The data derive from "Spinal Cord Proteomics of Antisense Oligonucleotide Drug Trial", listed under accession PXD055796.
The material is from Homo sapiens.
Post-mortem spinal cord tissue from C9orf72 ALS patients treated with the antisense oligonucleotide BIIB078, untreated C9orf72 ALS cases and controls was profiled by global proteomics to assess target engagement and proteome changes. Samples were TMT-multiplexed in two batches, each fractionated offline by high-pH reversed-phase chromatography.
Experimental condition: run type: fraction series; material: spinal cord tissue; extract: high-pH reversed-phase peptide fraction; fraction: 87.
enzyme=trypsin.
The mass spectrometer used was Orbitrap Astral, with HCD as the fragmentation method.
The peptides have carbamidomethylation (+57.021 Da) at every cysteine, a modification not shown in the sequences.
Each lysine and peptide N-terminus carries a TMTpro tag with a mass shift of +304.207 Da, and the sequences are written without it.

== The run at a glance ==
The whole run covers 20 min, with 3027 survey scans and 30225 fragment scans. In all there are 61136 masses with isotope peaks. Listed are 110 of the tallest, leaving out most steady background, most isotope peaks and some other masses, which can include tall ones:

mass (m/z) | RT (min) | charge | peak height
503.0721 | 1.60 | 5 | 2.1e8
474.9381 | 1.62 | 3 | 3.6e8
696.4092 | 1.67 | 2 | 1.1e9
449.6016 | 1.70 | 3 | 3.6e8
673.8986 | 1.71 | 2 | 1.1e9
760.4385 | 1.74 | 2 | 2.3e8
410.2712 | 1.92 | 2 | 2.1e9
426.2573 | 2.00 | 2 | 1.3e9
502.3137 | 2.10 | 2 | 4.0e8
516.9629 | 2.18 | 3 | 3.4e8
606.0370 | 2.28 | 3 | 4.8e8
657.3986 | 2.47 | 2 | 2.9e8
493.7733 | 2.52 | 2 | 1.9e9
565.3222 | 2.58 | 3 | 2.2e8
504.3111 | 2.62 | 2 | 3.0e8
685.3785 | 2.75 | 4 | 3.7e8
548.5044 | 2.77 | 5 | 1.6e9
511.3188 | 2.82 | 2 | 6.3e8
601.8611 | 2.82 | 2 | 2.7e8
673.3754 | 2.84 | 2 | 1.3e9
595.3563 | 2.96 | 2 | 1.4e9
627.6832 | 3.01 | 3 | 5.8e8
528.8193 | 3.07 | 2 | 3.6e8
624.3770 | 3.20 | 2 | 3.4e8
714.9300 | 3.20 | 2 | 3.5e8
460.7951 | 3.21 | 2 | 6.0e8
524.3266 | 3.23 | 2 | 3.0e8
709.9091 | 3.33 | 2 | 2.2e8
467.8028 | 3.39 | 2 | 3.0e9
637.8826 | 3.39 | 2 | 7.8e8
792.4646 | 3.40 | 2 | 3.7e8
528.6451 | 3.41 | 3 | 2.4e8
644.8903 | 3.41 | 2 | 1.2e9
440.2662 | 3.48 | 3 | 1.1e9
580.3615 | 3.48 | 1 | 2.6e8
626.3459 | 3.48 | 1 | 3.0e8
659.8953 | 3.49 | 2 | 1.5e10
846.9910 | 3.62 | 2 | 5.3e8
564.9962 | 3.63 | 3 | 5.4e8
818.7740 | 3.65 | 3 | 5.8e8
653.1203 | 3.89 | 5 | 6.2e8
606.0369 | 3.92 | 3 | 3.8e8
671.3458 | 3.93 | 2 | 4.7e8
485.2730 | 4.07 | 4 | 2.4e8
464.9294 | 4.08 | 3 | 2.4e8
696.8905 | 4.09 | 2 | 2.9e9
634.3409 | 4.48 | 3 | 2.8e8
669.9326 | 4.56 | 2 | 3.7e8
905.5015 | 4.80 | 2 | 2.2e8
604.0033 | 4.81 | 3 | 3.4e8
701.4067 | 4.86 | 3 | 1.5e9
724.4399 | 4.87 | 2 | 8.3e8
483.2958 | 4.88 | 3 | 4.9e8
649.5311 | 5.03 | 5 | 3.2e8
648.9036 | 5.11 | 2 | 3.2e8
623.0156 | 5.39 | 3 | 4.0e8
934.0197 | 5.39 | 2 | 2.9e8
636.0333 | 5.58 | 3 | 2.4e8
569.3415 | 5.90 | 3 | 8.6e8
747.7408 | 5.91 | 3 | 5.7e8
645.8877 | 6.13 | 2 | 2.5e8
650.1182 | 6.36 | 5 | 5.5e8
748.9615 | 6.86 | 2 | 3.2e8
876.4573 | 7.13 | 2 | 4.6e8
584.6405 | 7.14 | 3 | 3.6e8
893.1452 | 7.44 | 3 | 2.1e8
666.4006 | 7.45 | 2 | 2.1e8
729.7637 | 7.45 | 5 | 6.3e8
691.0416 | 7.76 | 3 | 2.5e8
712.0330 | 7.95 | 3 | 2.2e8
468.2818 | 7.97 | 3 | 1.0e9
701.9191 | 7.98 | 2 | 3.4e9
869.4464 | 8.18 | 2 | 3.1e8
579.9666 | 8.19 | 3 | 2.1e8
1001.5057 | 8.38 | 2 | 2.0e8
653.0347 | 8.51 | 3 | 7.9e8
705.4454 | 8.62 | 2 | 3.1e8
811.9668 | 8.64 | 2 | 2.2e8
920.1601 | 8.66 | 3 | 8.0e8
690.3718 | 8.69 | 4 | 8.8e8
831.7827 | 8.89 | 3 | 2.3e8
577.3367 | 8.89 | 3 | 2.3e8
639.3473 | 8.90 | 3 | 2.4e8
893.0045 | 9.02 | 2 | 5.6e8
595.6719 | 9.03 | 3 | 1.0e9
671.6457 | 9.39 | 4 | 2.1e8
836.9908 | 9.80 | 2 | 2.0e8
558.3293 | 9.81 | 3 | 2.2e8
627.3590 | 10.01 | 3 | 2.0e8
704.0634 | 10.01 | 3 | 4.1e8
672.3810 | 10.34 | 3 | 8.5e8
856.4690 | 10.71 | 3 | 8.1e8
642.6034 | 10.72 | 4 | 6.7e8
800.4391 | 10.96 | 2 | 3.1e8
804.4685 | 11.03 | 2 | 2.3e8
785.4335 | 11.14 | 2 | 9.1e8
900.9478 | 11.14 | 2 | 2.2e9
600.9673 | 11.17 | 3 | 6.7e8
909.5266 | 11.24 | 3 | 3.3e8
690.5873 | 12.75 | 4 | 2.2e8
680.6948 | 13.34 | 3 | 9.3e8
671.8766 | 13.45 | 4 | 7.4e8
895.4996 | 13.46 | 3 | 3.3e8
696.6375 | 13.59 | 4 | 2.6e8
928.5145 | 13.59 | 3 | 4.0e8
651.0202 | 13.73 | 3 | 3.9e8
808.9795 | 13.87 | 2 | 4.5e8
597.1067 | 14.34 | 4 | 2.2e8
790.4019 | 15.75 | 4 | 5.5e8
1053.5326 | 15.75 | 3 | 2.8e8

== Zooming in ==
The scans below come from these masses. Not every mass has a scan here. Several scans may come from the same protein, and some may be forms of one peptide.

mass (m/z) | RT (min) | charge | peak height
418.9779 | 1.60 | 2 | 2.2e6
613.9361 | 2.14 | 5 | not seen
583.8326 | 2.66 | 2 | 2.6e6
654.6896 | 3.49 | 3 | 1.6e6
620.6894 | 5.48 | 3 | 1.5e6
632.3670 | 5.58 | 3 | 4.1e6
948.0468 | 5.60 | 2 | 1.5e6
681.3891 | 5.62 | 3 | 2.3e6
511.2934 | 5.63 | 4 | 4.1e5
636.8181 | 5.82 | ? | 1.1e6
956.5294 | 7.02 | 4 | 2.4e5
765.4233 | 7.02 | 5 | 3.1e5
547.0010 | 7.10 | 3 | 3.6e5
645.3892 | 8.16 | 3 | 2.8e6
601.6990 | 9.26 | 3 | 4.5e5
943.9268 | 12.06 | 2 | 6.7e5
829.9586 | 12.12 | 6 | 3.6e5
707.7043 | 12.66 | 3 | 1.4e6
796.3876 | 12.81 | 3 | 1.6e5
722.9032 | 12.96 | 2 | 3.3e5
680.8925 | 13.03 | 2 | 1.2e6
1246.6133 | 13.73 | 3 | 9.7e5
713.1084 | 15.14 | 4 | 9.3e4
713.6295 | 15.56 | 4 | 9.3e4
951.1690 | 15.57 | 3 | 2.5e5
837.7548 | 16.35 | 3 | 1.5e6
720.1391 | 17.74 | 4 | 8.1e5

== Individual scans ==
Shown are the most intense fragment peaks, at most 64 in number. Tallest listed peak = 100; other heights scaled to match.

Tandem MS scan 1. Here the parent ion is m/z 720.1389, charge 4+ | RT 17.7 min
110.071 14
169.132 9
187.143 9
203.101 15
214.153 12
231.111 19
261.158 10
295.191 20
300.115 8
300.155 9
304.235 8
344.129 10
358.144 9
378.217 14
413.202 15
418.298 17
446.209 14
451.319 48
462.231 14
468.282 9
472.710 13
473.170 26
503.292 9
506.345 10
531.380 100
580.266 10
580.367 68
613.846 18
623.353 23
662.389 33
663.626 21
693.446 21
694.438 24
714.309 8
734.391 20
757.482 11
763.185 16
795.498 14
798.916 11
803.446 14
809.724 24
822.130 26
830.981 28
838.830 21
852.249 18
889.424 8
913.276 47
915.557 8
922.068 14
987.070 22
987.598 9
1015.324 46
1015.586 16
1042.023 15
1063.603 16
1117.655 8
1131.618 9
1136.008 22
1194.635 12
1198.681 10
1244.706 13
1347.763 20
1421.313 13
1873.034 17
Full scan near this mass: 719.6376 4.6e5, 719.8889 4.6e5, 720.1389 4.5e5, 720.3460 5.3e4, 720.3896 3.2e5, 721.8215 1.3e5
What it could be: {"LIPEMDQIFTEVEMTTLEK via the M+2 peak": 0.90}
From: Hypoxia up-regulated protein 1 (HYOU1, Q9Y4L1)
Marked peaks: 358.144: internal PEM; 418.298: b1+; 451.319: y1+; 473.170: internal PEMD; 531.380: b2+; 580.367: y2+; 693.446: y3+; 734.391: y10-NH3++; 757.482: b4+; 1131.618: b7+; 1244.706: b8+

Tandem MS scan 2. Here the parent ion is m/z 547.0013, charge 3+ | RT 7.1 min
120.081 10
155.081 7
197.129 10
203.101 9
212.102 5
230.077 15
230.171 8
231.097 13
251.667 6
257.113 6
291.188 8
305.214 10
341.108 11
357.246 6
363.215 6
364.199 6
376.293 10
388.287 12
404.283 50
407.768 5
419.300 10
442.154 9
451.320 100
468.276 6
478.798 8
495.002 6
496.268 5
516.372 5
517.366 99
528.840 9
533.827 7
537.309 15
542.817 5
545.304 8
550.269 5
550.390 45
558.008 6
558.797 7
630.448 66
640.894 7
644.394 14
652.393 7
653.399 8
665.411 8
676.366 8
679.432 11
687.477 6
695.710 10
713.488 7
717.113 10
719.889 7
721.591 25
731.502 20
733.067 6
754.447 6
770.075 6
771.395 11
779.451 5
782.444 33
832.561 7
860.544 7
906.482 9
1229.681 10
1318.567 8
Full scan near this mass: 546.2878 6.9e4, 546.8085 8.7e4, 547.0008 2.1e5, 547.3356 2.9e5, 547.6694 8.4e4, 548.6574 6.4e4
What it could be: {"VLITENDVK": 0.99}
From: ATPase WRNIP1 (WRNIP1, Q96S55)
Marked peaks: 203.101: internal TE-CO; 230.077: internal ND; 231.097: internal TE; 305.214: cleaved tag; 376.293: a1+; 404.283: b1+; 451.320: y1+; 496.268: y6-H2O++; 517.366: b2+; 550.390: y2+; 630.448: b3+; 665.411: y3+; 713.488: b4-H2O+; 731.502: b4+; 779.451: y4+; 860.544: b5+

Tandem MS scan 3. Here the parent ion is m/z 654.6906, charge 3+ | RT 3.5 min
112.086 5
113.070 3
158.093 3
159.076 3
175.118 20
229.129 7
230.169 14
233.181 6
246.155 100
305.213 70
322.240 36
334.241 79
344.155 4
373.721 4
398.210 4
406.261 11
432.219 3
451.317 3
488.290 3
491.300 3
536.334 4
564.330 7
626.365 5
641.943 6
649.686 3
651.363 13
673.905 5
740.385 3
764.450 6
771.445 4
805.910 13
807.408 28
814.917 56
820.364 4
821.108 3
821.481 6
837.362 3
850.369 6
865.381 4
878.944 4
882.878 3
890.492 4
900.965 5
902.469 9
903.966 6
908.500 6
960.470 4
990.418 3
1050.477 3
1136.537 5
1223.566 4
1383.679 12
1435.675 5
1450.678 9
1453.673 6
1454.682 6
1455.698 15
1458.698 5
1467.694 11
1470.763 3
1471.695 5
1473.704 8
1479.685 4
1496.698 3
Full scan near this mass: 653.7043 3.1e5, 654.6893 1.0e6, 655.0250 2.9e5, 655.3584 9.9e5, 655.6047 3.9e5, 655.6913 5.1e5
What it could be: {"WQSEQARALRGEAR": 0.85}
From: Paired amphipathic helix protein Sin3b (SIN3B, O75182)
Marked peaks: 112.086: imm R-NH3; 158.093: y1-NH3+; 175.118: y1+; 229.129: y2-NH3+; 246.155: y2+; 305.213: cleaved tag; 432.219: y4+

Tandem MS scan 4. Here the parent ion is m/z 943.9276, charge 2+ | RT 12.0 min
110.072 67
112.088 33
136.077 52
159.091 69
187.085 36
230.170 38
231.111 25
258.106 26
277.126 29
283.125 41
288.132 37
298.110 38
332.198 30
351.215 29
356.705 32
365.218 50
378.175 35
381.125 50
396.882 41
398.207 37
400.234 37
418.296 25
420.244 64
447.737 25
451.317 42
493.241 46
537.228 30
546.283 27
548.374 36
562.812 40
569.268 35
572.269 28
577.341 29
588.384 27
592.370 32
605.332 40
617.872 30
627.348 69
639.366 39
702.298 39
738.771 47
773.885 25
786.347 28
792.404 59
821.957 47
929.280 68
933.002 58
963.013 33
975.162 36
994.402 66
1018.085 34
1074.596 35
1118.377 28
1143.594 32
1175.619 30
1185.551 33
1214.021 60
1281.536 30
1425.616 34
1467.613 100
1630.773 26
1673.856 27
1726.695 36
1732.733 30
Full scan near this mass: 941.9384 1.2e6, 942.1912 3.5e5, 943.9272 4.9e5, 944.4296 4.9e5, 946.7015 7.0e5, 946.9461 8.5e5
What it could be: {"DWWTYEFCYGR": 0.98}
From: Protein OS-9 (OS9, Q13438)
Marked peaks: 112.088: imm R-NH3; 136.077: imm Y; 159.091: imm W; 378.175: y3-NH3+; 381.125: internal CYG; 420.244: b1+; 702.298: y5+; 792.404: b3+; 994.402: y7+; 1185.551: b6+; 1281.536: y9+; 1467.613: y10+

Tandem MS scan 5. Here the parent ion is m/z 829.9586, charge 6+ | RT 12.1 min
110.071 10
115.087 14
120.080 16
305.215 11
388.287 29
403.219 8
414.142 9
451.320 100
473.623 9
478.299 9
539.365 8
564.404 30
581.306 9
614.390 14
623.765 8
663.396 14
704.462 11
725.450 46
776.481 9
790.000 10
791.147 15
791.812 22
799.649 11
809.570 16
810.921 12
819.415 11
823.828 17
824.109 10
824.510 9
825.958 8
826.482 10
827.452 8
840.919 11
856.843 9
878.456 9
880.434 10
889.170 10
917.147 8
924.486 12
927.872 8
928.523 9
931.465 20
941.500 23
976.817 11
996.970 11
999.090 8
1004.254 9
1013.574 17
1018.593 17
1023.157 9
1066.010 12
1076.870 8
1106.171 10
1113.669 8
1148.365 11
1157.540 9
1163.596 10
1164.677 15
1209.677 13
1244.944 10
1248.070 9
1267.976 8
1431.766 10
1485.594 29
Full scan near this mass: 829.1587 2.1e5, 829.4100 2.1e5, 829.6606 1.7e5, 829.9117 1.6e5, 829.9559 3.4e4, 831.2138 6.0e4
What it could be: no confident match

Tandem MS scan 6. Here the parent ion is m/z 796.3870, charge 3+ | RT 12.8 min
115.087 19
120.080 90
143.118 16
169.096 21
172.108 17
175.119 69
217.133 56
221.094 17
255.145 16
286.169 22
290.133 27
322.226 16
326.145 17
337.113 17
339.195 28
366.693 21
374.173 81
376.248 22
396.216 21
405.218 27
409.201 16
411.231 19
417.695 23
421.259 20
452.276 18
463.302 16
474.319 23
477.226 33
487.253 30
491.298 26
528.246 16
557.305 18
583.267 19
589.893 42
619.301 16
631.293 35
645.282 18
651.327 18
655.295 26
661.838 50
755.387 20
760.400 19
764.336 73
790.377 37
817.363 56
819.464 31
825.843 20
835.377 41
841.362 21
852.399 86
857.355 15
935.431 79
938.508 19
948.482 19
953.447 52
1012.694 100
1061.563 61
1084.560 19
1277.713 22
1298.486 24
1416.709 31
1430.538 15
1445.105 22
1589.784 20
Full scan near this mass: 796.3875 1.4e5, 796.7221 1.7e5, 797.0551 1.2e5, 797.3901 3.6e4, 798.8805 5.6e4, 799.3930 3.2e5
What it could be: {"WCSNTPFELIATEETER": 0.99}
From: Maturin (MTURN, Q8N3F0)
Marked peaks: 120.080: imm F; 175.119: y1+; 374.173: internal PFE; 463.302: a1+; 487.253: internal PFEL; 491.298: b1+; 645.282: y5-H2O+; 651.327: b2+; 764.336: y6+; 790.377: precursor-H2O+++; 817.363: y7-H2O+; 835.377: y7+; 852.399: b4+; 935.431: b5-H2O+; 948.482: y8+; 953.447: b5+; 1061.563: y9+; 1416.709: y12-H2O+

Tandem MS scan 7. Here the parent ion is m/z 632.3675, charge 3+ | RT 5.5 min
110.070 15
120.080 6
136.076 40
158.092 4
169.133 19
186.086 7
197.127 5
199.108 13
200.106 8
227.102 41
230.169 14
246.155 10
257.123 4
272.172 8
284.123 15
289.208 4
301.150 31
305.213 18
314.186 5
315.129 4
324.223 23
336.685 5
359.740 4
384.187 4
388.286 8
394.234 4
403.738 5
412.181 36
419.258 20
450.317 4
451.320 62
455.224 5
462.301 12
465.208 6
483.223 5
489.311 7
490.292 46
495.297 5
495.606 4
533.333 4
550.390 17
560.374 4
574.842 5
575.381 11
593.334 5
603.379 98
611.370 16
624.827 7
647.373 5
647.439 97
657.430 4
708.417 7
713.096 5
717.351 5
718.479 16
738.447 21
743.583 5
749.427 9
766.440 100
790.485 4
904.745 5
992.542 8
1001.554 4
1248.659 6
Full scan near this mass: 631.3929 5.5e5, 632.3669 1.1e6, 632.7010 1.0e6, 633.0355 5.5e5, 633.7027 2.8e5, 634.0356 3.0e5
What it could be: {"NALYPEGQAPVK": 0.99}
From: Transgelin-2 (TAGLN2, P37802)
Marked peaks: 136.076: imm Y; 158.092: internal GQ-CO; 169.133: internal PV-CO; 186.086: internal GQ; 197.127: internal PV; 199.108: internal PE-CO; 227.102: internal PE; 257.123: internal GQA; 284.123: internal PEG; 305.213: cleaved tag; 315.129: internal EGQ; 324.223: y3++; 359.740: y4++; 412.181: internal PEGQ; 419.258: b1+; 451.320: y1+; 462.301: a2+; 483.223: internal PEGQA; 490.292: b2+; 550.390: y2+; 575.381: a3+; 603.379: b3+; 647.439: y3+; 718.479: y4+; 738.447: a4+; 749.427: b4-NH3+; 766.440: b4+; 992.542: b6+; 1248.659: b9+

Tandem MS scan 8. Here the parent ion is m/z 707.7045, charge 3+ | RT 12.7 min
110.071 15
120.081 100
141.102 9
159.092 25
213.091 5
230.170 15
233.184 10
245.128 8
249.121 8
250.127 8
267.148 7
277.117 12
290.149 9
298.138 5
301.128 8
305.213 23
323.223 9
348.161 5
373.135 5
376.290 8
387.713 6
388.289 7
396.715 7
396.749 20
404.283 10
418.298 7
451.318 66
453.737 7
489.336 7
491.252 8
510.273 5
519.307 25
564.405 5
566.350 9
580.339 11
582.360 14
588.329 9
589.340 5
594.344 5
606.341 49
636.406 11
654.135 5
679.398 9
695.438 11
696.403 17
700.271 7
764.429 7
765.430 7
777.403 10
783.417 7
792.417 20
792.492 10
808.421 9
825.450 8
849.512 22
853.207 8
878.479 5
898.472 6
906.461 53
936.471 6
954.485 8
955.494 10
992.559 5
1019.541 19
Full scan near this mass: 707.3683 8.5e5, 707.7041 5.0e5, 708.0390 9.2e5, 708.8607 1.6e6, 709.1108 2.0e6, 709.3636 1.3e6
What it could be: {"VDSWNLFEENMK via the M+1 peak": 0.99}
From: Protein prune homolog 2 (PRUNE2, Q8WUY3)
Marked peaks: 120.081: imm F; 159.092: imm W; 249.121: internal FE-CO; 277.117: internal FE; 301.128: internal WN; 305.213: cleaved tag; 373.135: internal EEN; 376.290: a1+; 404.283: b1+; 451.318: y1+; 519.307: b2+; 582.360: y2+; 588.329: b3-H2O+; 606.341: b3+; 696.403: y3+; 764.429: a4+; 765.430: a4+ isotope; 792.417: b4+; 808.421: y4-NH3+; 825.450: y4+; 906.461: b5+; 936.471: y5-H2O+; 954.485: y5+; 955.494: y5+ isotope; 1019.541: b6+

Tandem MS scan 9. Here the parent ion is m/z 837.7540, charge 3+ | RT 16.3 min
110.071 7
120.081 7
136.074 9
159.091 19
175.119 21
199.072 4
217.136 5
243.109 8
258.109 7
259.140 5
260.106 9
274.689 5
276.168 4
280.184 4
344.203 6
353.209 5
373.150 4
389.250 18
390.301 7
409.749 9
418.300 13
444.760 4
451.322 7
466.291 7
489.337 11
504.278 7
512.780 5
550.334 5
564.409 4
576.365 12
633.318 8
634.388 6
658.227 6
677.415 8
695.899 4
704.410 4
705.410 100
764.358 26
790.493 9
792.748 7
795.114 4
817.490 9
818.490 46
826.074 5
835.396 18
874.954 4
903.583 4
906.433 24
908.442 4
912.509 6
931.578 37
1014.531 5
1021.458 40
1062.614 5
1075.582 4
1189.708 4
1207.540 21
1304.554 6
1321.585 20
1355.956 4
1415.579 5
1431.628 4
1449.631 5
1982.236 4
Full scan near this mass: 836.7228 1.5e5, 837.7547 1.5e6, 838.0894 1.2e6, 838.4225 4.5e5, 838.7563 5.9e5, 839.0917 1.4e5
What it could be: {"LASEILMQNWDAAMEDLTR": 0.99}
From: Eukaryotic translation initiation factor 3 subunit E (EIF3E, P60228)
Marked peaks: 159.091: imm W; 175.119: y1+; 243.109: internal QN; 258.109: internal DAA; 259.140: y2-NH3+; 260.106: internal MQ; 276.168: y2+; 373.150: internal WDA; 389.250: y3+; 390.301: a1+; 418.300: b1+; 489.337: b2+; 504.278: y4+; 576.365: b3+; 633.318: y5+; 677.415: a4+; 705.410: b4+; 764.358: y6+; 790.493: a5+; 818.490: b5+; 835.396: y7+; 903.583: a6+; 906.433: y8+; 931.578: b6+; 1021.458: y9+; 1062.614: b7+; 1207.540: y10+; 1304.554: y11-NH3+; 1321.585: y11+; 1431.628: y12-H2O+; 1449.631: y12+

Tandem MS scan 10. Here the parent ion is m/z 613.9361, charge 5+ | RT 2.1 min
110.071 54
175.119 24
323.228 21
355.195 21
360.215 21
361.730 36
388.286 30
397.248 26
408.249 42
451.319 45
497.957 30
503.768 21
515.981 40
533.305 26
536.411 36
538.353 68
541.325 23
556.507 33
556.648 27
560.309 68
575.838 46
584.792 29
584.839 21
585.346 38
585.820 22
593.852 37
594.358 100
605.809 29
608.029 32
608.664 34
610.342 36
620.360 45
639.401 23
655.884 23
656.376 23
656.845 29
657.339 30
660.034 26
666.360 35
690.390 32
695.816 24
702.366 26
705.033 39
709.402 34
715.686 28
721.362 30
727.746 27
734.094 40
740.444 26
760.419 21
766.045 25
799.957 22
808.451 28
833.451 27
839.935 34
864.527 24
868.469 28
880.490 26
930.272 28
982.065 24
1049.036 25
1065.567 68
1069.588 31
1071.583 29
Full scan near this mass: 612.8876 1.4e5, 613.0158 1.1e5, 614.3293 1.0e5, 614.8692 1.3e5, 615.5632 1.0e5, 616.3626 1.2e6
What it could be: {"KGSEASAASRQ(deam)SDTSGPVTTSK": 0.70, "KGSEASAASRQSDTSGPVTTSK via the M+1 peak": 0.15}
The extra dalton could be deamidation or an isotope peak.
From: Huntingtin (HTT, P42858)
Marked peaks (best match): 355.195: internal GPVT; 451.319: y1+; 538.353: y2+; 541.325: b5++; 575.838: b6-H2O++; 584.839: b6++; 610.342: precursor-H2O^5; 620.360: b7++; 639.401: y3+; 655.884: b8++; 690.390: b9-H2O++; 740.444: y4+; 833.451: b11-NH3++; 864.527: b3-NH3+; 1065.567: b16++

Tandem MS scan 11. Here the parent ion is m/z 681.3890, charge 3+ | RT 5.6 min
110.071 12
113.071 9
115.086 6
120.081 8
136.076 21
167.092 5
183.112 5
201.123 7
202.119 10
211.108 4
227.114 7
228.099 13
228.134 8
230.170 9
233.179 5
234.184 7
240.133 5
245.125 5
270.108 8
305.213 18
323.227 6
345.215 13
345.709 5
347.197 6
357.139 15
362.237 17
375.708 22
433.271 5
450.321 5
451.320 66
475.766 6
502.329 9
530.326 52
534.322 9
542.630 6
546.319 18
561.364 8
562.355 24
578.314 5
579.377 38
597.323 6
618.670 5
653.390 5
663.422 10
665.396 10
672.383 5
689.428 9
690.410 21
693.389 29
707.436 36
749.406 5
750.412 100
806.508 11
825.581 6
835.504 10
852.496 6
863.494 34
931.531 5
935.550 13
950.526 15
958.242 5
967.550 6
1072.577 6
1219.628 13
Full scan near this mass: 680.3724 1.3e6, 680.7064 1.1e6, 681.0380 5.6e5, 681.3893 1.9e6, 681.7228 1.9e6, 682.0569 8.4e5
What it could be: {"GPAYGLSREVQQK via the M+1 peak": 0.90}
From: Transgelin-2 (TAGLN2, P37802)
Marked peaks: 136.076: imm Y; 183.112: internal LS-H2O; 201.123: internal LS; 228.134: internal VQ; 305.213: cleaved tag; 345.709: y3-NH3++; 362.237: b1+; 451.320: y1+; 502.329: a3+; 530.326: b3+; 561.364: y2-H2O+; 562.355: y2-NH3+; 579.377: y2+; 665.396: a4+; 689.428: y3-H2O+; 690.410: y3-NH3+; 693.389: b4+; 707.436: y3+; 750.412: b5+; 806.508: y4+; 835.504: a6+; 863.494: b6+; 935.550: y5+; 950.526: b7+

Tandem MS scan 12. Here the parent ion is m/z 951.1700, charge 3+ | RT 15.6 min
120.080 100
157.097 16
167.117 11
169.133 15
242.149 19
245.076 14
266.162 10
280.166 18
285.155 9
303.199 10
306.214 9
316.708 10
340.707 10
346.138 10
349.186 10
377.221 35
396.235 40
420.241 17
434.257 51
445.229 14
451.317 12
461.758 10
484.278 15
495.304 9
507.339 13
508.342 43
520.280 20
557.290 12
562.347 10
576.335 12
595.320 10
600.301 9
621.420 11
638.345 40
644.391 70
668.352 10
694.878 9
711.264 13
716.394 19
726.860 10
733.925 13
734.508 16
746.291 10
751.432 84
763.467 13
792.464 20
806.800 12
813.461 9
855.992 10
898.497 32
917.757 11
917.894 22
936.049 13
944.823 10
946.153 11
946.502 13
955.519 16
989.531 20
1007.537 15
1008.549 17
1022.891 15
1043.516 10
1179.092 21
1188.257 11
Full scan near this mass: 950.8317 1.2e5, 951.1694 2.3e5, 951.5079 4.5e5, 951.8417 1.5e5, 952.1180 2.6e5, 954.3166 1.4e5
What it could be: {"DFAIFGFDEDLQQEGTLLGK": 0.90}
From: SUN domain-containing protein 2 (SUN2, Q9UH99)
Marked peaks: 120.080: imm F; 420.241: b1+; 451.317: y1+; 508.342: y2+; 621.420: y3+; 638.345: b3+; 734.508: y4+; 751.432: b4+; 898.497: b5+; 955.519: b6+

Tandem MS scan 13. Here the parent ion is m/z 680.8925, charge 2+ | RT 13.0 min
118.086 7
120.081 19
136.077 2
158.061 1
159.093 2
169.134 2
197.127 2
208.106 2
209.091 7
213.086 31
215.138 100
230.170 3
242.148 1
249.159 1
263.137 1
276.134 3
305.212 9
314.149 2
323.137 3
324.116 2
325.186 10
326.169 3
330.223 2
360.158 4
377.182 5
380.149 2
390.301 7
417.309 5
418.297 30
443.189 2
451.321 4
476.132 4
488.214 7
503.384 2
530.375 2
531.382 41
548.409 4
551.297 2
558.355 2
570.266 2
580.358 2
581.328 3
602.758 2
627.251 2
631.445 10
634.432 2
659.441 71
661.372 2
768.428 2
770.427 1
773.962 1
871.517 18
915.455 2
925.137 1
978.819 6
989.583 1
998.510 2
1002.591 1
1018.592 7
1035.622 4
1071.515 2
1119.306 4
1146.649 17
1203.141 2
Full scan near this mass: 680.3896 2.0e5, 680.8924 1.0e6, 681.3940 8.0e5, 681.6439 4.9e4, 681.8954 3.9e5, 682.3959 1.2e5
What it could be: {"LLQPDFQPV": 0.99}
From: Dynactin subunit 4 (DCTN4, Q9UJW0)
Marked peaks: 118.086: y1+; 120.081: imm F; 197.127: y2-H2O+; 213.086: internal PD; 215.138: y2+; 242.148: internal LQ; 276.134: internal FQ; 305.212: cleaved tag; 325.186: y3-H2O+; 326.169: y3-NH3+; 390.301: a1+; 418.297: b1+; 488.214: internal QPDF; 503.384: a2+; 531.382: b2+; 631.445: a3+; 659.441: b3+; 871.517: b5+; 1018.592: b6+; 1146.649: b7+

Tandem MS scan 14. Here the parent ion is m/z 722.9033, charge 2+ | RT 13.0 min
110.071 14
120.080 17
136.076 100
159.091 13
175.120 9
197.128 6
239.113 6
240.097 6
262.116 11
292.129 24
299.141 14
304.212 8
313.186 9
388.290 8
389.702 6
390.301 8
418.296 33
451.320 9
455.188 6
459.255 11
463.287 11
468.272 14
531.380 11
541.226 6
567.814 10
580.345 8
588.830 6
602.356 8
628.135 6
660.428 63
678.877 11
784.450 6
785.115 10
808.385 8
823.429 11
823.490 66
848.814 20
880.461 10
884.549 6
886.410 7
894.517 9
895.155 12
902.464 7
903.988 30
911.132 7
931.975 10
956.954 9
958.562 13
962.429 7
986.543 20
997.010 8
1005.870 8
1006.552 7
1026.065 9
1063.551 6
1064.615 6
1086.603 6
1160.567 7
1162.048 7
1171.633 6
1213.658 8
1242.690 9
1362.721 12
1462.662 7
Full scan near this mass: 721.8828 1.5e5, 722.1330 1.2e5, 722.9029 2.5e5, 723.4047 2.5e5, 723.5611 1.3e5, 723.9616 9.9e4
What it could be: {"LIEYYQQLA": 0.98}
From: Dynactin subunit 4 (DCTN4, Q9UJW0)
Marked peaks: 136.076: imm Y; 313.186: y3-H2O+; 390.301: a1+; 418.296: b1+; 455.188: internal YYQ; 459.255: y4+; 531.380: b2+; 660.428: b3+; 823.490: b4+; 986.543: b5+; 1242.690: b7+

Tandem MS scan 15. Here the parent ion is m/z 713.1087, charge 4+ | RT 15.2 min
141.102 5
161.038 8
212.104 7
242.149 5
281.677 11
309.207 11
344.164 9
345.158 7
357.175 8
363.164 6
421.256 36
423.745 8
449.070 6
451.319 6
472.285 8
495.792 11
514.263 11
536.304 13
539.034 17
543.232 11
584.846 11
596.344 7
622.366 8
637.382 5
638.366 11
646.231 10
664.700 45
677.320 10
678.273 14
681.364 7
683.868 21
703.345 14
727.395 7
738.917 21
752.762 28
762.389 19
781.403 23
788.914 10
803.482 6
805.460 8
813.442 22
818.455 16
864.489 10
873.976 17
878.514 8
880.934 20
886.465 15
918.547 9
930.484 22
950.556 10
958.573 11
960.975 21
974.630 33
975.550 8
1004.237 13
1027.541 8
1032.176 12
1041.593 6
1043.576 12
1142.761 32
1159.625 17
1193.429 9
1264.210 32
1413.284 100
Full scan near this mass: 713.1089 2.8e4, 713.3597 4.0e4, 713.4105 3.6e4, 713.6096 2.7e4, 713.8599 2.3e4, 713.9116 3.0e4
What it could be: {"LGIDDLVHFDFMDPPAPETLM(ox)R": 0.35}
From: ATP-dependent RNA helicase DHX15 (DHX15, O43143), if the peptide is right
Marked peaks: 514.263: y9++; 762.389: y6+; 788.914: b11++; 818.455: b5+; 930.484: y8+; 1027.541: y9+

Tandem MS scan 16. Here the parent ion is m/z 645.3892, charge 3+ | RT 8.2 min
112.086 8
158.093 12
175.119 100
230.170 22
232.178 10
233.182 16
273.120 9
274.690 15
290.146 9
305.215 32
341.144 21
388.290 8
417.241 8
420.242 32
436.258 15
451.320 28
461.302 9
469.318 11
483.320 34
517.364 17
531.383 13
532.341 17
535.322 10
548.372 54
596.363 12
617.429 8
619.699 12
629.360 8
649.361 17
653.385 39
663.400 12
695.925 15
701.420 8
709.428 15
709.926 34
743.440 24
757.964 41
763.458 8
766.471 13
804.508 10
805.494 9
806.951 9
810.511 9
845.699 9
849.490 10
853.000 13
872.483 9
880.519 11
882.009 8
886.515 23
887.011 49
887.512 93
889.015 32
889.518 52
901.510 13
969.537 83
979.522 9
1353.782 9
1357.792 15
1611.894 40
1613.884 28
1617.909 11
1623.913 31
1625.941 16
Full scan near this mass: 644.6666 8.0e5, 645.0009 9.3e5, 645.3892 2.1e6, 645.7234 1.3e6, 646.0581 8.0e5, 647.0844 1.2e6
What it could be: {"DLKPENILLDR": 0.99}
From: cAMP-dependent protein kinase catalytic subunit PRKX (PRKX, P51817) (or a close relative)
Marked peaks: 112.086: imm R-NH3; 158.093: y1-NH3+; 175.119: y1+; 273.120: y2-NH3+; 290.146: y2+; 305.215: cleaved tag; 341.144: internal PEN; 420.242: b1+; 483.320: b3++; 596.363: b5++; 653.385: b6++; 701.420: y9++; 709.926: b7++; 743.440: y6+; 757.964: y10++; 766.471: b8++; 872.483: y7+; 880.519: b10++; 969.537: y8+

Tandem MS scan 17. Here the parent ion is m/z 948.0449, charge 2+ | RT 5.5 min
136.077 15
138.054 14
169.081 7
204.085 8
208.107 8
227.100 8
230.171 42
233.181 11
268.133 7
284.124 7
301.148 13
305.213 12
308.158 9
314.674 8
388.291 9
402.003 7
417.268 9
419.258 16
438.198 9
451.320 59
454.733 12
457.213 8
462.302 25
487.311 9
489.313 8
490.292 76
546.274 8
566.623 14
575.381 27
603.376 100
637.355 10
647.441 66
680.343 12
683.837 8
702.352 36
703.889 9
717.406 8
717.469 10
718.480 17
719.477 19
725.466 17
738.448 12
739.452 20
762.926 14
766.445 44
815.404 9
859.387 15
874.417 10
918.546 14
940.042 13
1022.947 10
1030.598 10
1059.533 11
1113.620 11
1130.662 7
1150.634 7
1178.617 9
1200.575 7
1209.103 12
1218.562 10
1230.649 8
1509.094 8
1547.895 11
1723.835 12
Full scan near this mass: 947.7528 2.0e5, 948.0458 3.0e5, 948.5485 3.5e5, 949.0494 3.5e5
Same neutral mass as scan 7, at another charge and at about the same time. Recurring here: that scan's b1+, b2+, b3+, b4+, y1+, y3+ and y4+.
What it could be: {"NALYPEGQAPVK": 0.99}
From: Transgelin-2 (TAGLN2, P37802)
Marked peaks: 136.077: imm Y; 227.100: internal PE; 284.124: internal PEG; 305.213: cleaved tag; 419.258: b1+; 451.320: y1+; 462.302: a2+; 490.292: b2+; 575.381: a3+; 603.376: b3+; 647.441: y3+; 718.480: y4+; 738.448: a4+; 766.445: b4+; 1230.649: b9-H2O+

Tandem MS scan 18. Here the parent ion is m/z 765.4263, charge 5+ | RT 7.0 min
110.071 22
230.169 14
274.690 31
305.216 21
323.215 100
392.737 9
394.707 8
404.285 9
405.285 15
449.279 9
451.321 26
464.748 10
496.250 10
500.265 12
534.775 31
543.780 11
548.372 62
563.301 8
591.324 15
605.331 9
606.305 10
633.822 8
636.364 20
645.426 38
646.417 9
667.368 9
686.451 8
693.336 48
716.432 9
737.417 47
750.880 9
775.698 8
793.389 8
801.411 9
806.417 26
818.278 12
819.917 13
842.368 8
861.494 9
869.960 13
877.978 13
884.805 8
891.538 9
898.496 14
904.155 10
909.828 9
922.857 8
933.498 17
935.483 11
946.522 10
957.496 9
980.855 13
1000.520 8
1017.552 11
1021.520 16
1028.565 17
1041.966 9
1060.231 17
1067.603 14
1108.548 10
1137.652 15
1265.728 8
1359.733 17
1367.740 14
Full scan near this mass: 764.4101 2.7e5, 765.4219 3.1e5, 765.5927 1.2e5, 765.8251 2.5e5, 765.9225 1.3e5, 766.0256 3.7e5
What it could be: {"EDGSLQGPIGNQHIYQPVGKPDPAAPPK": 0.90}
From: Focal adhesion kinase 1 (PTK2, Q05397)
Marked peaks: 110.071: imm H; 274.690: y2++; 305.216: cleaved tag; 323.215: y3++; 451.321: y1+; 548.372: y2+; 606.305: b3+; 645.426: y3+; 686.451: internal PVGK; 693.336: b4+; 806.417: b5+; 891.538: y12++; 909.828: b20+++; 957.496: b15++; 1021.520: b16++; 1060.231: b25+++

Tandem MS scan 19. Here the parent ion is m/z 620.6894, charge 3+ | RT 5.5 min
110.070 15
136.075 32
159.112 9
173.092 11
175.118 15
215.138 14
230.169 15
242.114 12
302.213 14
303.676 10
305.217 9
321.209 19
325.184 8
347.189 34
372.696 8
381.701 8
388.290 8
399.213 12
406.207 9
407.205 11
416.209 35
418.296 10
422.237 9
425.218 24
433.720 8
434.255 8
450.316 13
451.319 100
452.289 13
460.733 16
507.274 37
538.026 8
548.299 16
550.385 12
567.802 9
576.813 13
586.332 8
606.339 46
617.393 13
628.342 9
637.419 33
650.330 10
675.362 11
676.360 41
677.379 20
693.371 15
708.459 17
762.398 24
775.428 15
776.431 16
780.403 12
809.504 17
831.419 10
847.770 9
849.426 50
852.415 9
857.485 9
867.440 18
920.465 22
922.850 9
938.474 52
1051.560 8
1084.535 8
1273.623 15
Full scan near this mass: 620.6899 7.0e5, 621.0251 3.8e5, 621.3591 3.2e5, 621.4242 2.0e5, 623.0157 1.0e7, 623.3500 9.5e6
What it could be: {"SDVSSSALTASVK": 0.99}
From: Huntingtin (HTT, P42858)
Marked peaks: 173.092: internal TA; 215.138: internal LT; 451.319: y1+; 507.274: b2+; 550.385: y2+; 606.339: b3+; 637.419: y3+; 675.362: b4-H2O+; 693.371: b4+; 708.459: y4+; 762.398: b5-H2O+; 780.403: b5+; 809.504: y5+; 849.426: b6-H2O+; 867.440: b6+; 920.465: b7-H2O+; 938.474: b7+; 1051.560: b8+

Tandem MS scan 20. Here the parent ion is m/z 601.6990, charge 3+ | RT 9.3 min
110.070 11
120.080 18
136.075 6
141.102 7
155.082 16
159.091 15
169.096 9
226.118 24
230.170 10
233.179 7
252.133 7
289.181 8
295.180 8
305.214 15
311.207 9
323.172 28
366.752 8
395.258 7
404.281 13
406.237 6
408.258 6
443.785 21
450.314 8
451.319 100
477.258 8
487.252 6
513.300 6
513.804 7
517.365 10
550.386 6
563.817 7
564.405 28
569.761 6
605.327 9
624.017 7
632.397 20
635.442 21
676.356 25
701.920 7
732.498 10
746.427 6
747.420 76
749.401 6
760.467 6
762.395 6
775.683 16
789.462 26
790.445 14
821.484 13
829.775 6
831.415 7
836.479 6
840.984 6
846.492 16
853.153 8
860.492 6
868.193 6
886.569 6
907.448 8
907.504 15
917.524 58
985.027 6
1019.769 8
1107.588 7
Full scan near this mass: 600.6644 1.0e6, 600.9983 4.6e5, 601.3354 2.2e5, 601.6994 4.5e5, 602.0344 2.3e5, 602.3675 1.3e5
What it could be: {"VLDDVAPGPAIK": 0.99}
From: Huntingtin (HTT, P42858)
Marked peaks: 141.102: internal AP-CO; 155.082: internal PG; 169.096: internal AP; 226.118: internal APG; 252.133: internal PGP; 305.214: cleaved tag; 323.172: internal APGP; 366.752: y4++; 395.258: y5++; 404.281: b1+; 443.785: y6++; 451.319: y1+; 517.365: b2+; 564.405: y2+; 632.397: b3+; 635.442: y3+; 732.498: y4+; 747.420: b4+; 846.492: b5+; 886.569: y6+; 917.524: b6+

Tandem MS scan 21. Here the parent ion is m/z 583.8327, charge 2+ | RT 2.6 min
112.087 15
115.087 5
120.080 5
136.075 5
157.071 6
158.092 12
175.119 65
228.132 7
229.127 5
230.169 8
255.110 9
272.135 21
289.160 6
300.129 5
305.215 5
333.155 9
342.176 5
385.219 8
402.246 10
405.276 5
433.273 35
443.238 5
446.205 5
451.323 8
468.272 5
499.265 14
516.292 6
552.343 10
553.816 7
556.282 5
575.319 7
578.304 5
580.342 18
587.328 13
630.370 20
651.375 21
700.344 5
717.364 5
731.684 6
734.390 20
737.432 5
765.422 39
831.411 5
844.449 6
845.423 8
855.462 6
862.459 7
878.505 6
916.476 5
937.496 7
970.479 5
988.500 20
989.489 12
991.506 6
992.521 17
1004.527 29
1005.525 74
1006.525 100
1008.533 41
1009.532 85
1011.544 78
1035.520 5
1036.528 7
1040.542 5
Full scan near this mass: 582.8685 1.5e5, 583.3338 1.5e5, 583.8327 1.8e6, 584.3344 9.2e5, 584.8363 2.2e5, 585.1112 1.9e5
What it could be: {"QFANLNR": 0.99}
From: Focal adhesion kinase 1 (PTK2, Q05397)
Marked peaks: 112.087: imm R-NH3; 120.080: imm F; 158.092: y1-NH3+; 175.119: y1+; 272.135: y2-NH3+; 289.160: y2+; 305.215: cleaved tag; 333.155: internal FAN; 342.176: internal NLN; 385.219: y3-NH3+; 402.246: y3+; 405.276: a1+; 433.273: b1+; 499.265: y4-NH3+; 516.292: y4+; 552.343: a2+; 575.319: precursor-NH3++; 580.342: b2+; 587.328: y5+; 651.375: b3+; 717.364: y6-NH3+; 734.390: y6+; 737.432: a4+; 765.422: b4+; 878.505: b5+

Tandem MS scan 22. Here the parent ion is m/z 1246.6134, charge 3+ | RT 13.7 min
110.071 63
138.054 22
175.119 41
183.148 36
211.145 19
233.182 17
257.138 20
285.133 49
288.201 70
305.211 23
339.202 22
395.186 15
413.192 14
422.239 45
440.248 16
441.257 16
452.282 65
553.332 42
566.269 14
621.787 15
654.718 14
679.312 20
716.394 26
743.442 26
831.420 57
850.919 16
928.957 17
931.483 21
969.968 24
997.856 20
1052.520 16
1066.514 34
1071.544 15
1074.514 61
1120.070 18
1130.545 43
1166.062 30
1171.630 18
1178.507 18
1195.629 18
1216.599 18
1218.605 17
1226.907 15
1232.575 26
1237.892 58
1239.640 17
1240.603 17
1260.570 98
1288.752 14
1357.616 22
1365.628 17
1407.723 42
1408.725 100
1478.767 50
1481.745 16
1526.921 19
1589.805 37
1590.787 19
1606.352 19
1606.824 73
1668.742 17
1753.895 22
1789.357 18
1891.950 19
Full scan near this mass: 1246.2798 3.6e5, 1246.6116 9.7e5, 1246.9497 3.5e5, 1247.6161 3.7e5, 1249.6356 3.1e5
What it could be: {"FTYDQDGEPIQTFHFQAPTMATYQVVELR via the M+1 peak": 0.95}
From: SUN domain-containing protein 2 (SUN2, Q9UH99)
Marked peaks: 110.071: imm H; 175.119: y1+; 183.148: internal PI-CO; 211.145: internal PI; 257.138: internal FH-CO; 285.133: internal FH; 288.201: y2+; 339.202: internal PIQ; 413.192: internal HFQ; 440.248: internal PIQT; 452.282: b1+; 553.332: b2+; 716.394: b3+; 743.442: y6+; 831.420: b4+; 1074.514: b6+; 1232.575: a8+; 1240.603: precursor-NH3+++; 1260.570: b8+; 1357.616: b9+; 1407.723: y12+; 1408.725: y12+ isotope; 1478.767: y13+; 1589.805: y14-NH3+; 1606.824: y14+; 1753.895: y15+

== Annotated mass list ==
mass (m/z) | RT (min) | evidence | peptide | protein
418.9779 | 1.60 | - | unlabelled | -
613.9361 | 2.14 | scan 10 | KGSEASAASRQ(deam)SDTSGPVTTSK (uncertain) | HTT
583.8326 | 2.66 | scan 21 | QFANLNR | PTK2
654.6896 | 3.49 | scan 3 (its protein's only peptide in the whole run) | WQSEQARALRGEAR | SIN3B (rests on one peptide)
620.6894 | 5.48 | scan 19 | SDVSSSALTASVK | HTT
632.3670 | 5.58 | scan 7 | NALYPEGQAPVK | TAGLN2
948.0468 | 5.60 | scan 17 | NALYPEGQAPVK | TAGLN2
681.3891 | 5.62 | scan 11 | GPAYGLSREVQQK via the M+1 peak | TAGLN2
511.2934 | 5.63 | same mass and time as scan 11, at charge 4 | GPAYGLSREVQQK via the M+1 peak | TAGLN2
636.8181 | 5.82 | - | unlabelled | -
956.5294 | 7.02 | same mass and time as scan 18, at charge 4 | EDGSLQGPIGNQHIYQPVGKPDPAAPPK | PTK2
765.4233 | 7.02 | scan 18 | EDGSLQGPIGNQHIYQPVGKPDPAAPPK | PTK2
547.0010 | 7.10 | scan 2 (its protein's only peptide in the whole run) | VLITENDVK | WRNIP1 (rests on one peptide)
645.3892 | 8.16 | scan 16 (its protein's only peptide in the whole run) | DLKPENILLDR | PRKX (or a close relative) (rests on one peptide)
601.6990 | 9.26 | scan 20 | VLDDVAPGPAIK | HTT
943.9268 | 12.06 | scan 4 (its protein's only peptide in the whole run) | DWWTYEFCYGR | OS9 (rests on one peptide)
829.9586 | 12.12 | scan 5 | unlabelled | -
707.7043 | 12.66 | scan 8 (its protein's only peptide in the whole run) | VDSWNLFEENMK via the M+1 peak | PRUNE2 (rests on one peptide)
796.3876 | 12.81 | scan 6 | WCSNTPFELIATEETER | MTURN
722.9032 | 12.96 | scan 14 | LIEYYQQLA | DCTN4
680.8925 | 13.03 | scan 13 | LLQPDFQPV | DCTN4
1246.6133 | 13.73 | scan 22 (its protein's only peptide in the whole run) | FTYDQDGEPIQTFHFQAPTMATYQVVELR via the M+1 peak | SUN2 (rests on one peptide)
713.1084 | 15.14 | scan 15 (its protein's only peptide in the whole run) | LGIDDLVHFDFMDPPAPETLM(ox)R (only a guess) | DHX15, if the peptide is right (rests on one peptide)
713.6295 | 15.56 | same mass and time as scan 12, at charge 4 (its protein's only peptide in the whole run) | DFAIFGFDEDLQQEGTLLGK | SUN2 (rests on one peptide)
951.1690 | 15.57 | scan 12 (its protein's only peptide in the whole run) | DFAIFGFDEDLQQEGTLLGK | SUN2 (rests on one peptide)
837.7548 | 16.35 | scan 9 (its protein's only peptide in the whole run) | LASEILMQNWDAAMEDLTR | EIF3E (rests on one peptide)
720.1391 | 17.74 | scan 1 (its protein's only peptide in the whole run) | LIPEMDQIFTEVEMTTLEK via the M+2 peak | HYOU1 (rests on one peptide)

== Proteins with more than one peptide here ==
- Scans 7, 11 and 17: 2 peptides of Transgelin-2 (TAGLN2, P37802). These scans cover residues 5-17 and 67-78 of its 199 residues.
- Scans 10, 19 and 20: 3 peptides of Huntingtin (HTT, P42858). These scans cover residues 459-471, 1155-1166 and 1202-1223 of its 3142 residues.
- Scans 12 and 22: 2 peptides of SUN domain-containing protein 2 (SUN2, Q9UH99). These scans cover residues 645-693 of its 717 residues.
- Scans 13 and 14: 2 peptides of Dynactin subunit 4 (DCTN4, Q9UJW0). These scans cover residues 147-155 and 249-257 of its 460 residues.
- Scans 18 and 21: 2 peptides of Focal adhesion kinase 1 (PTK2, Q05397). These scans cover residues 230-236 and 847-874 of its 1052 residues.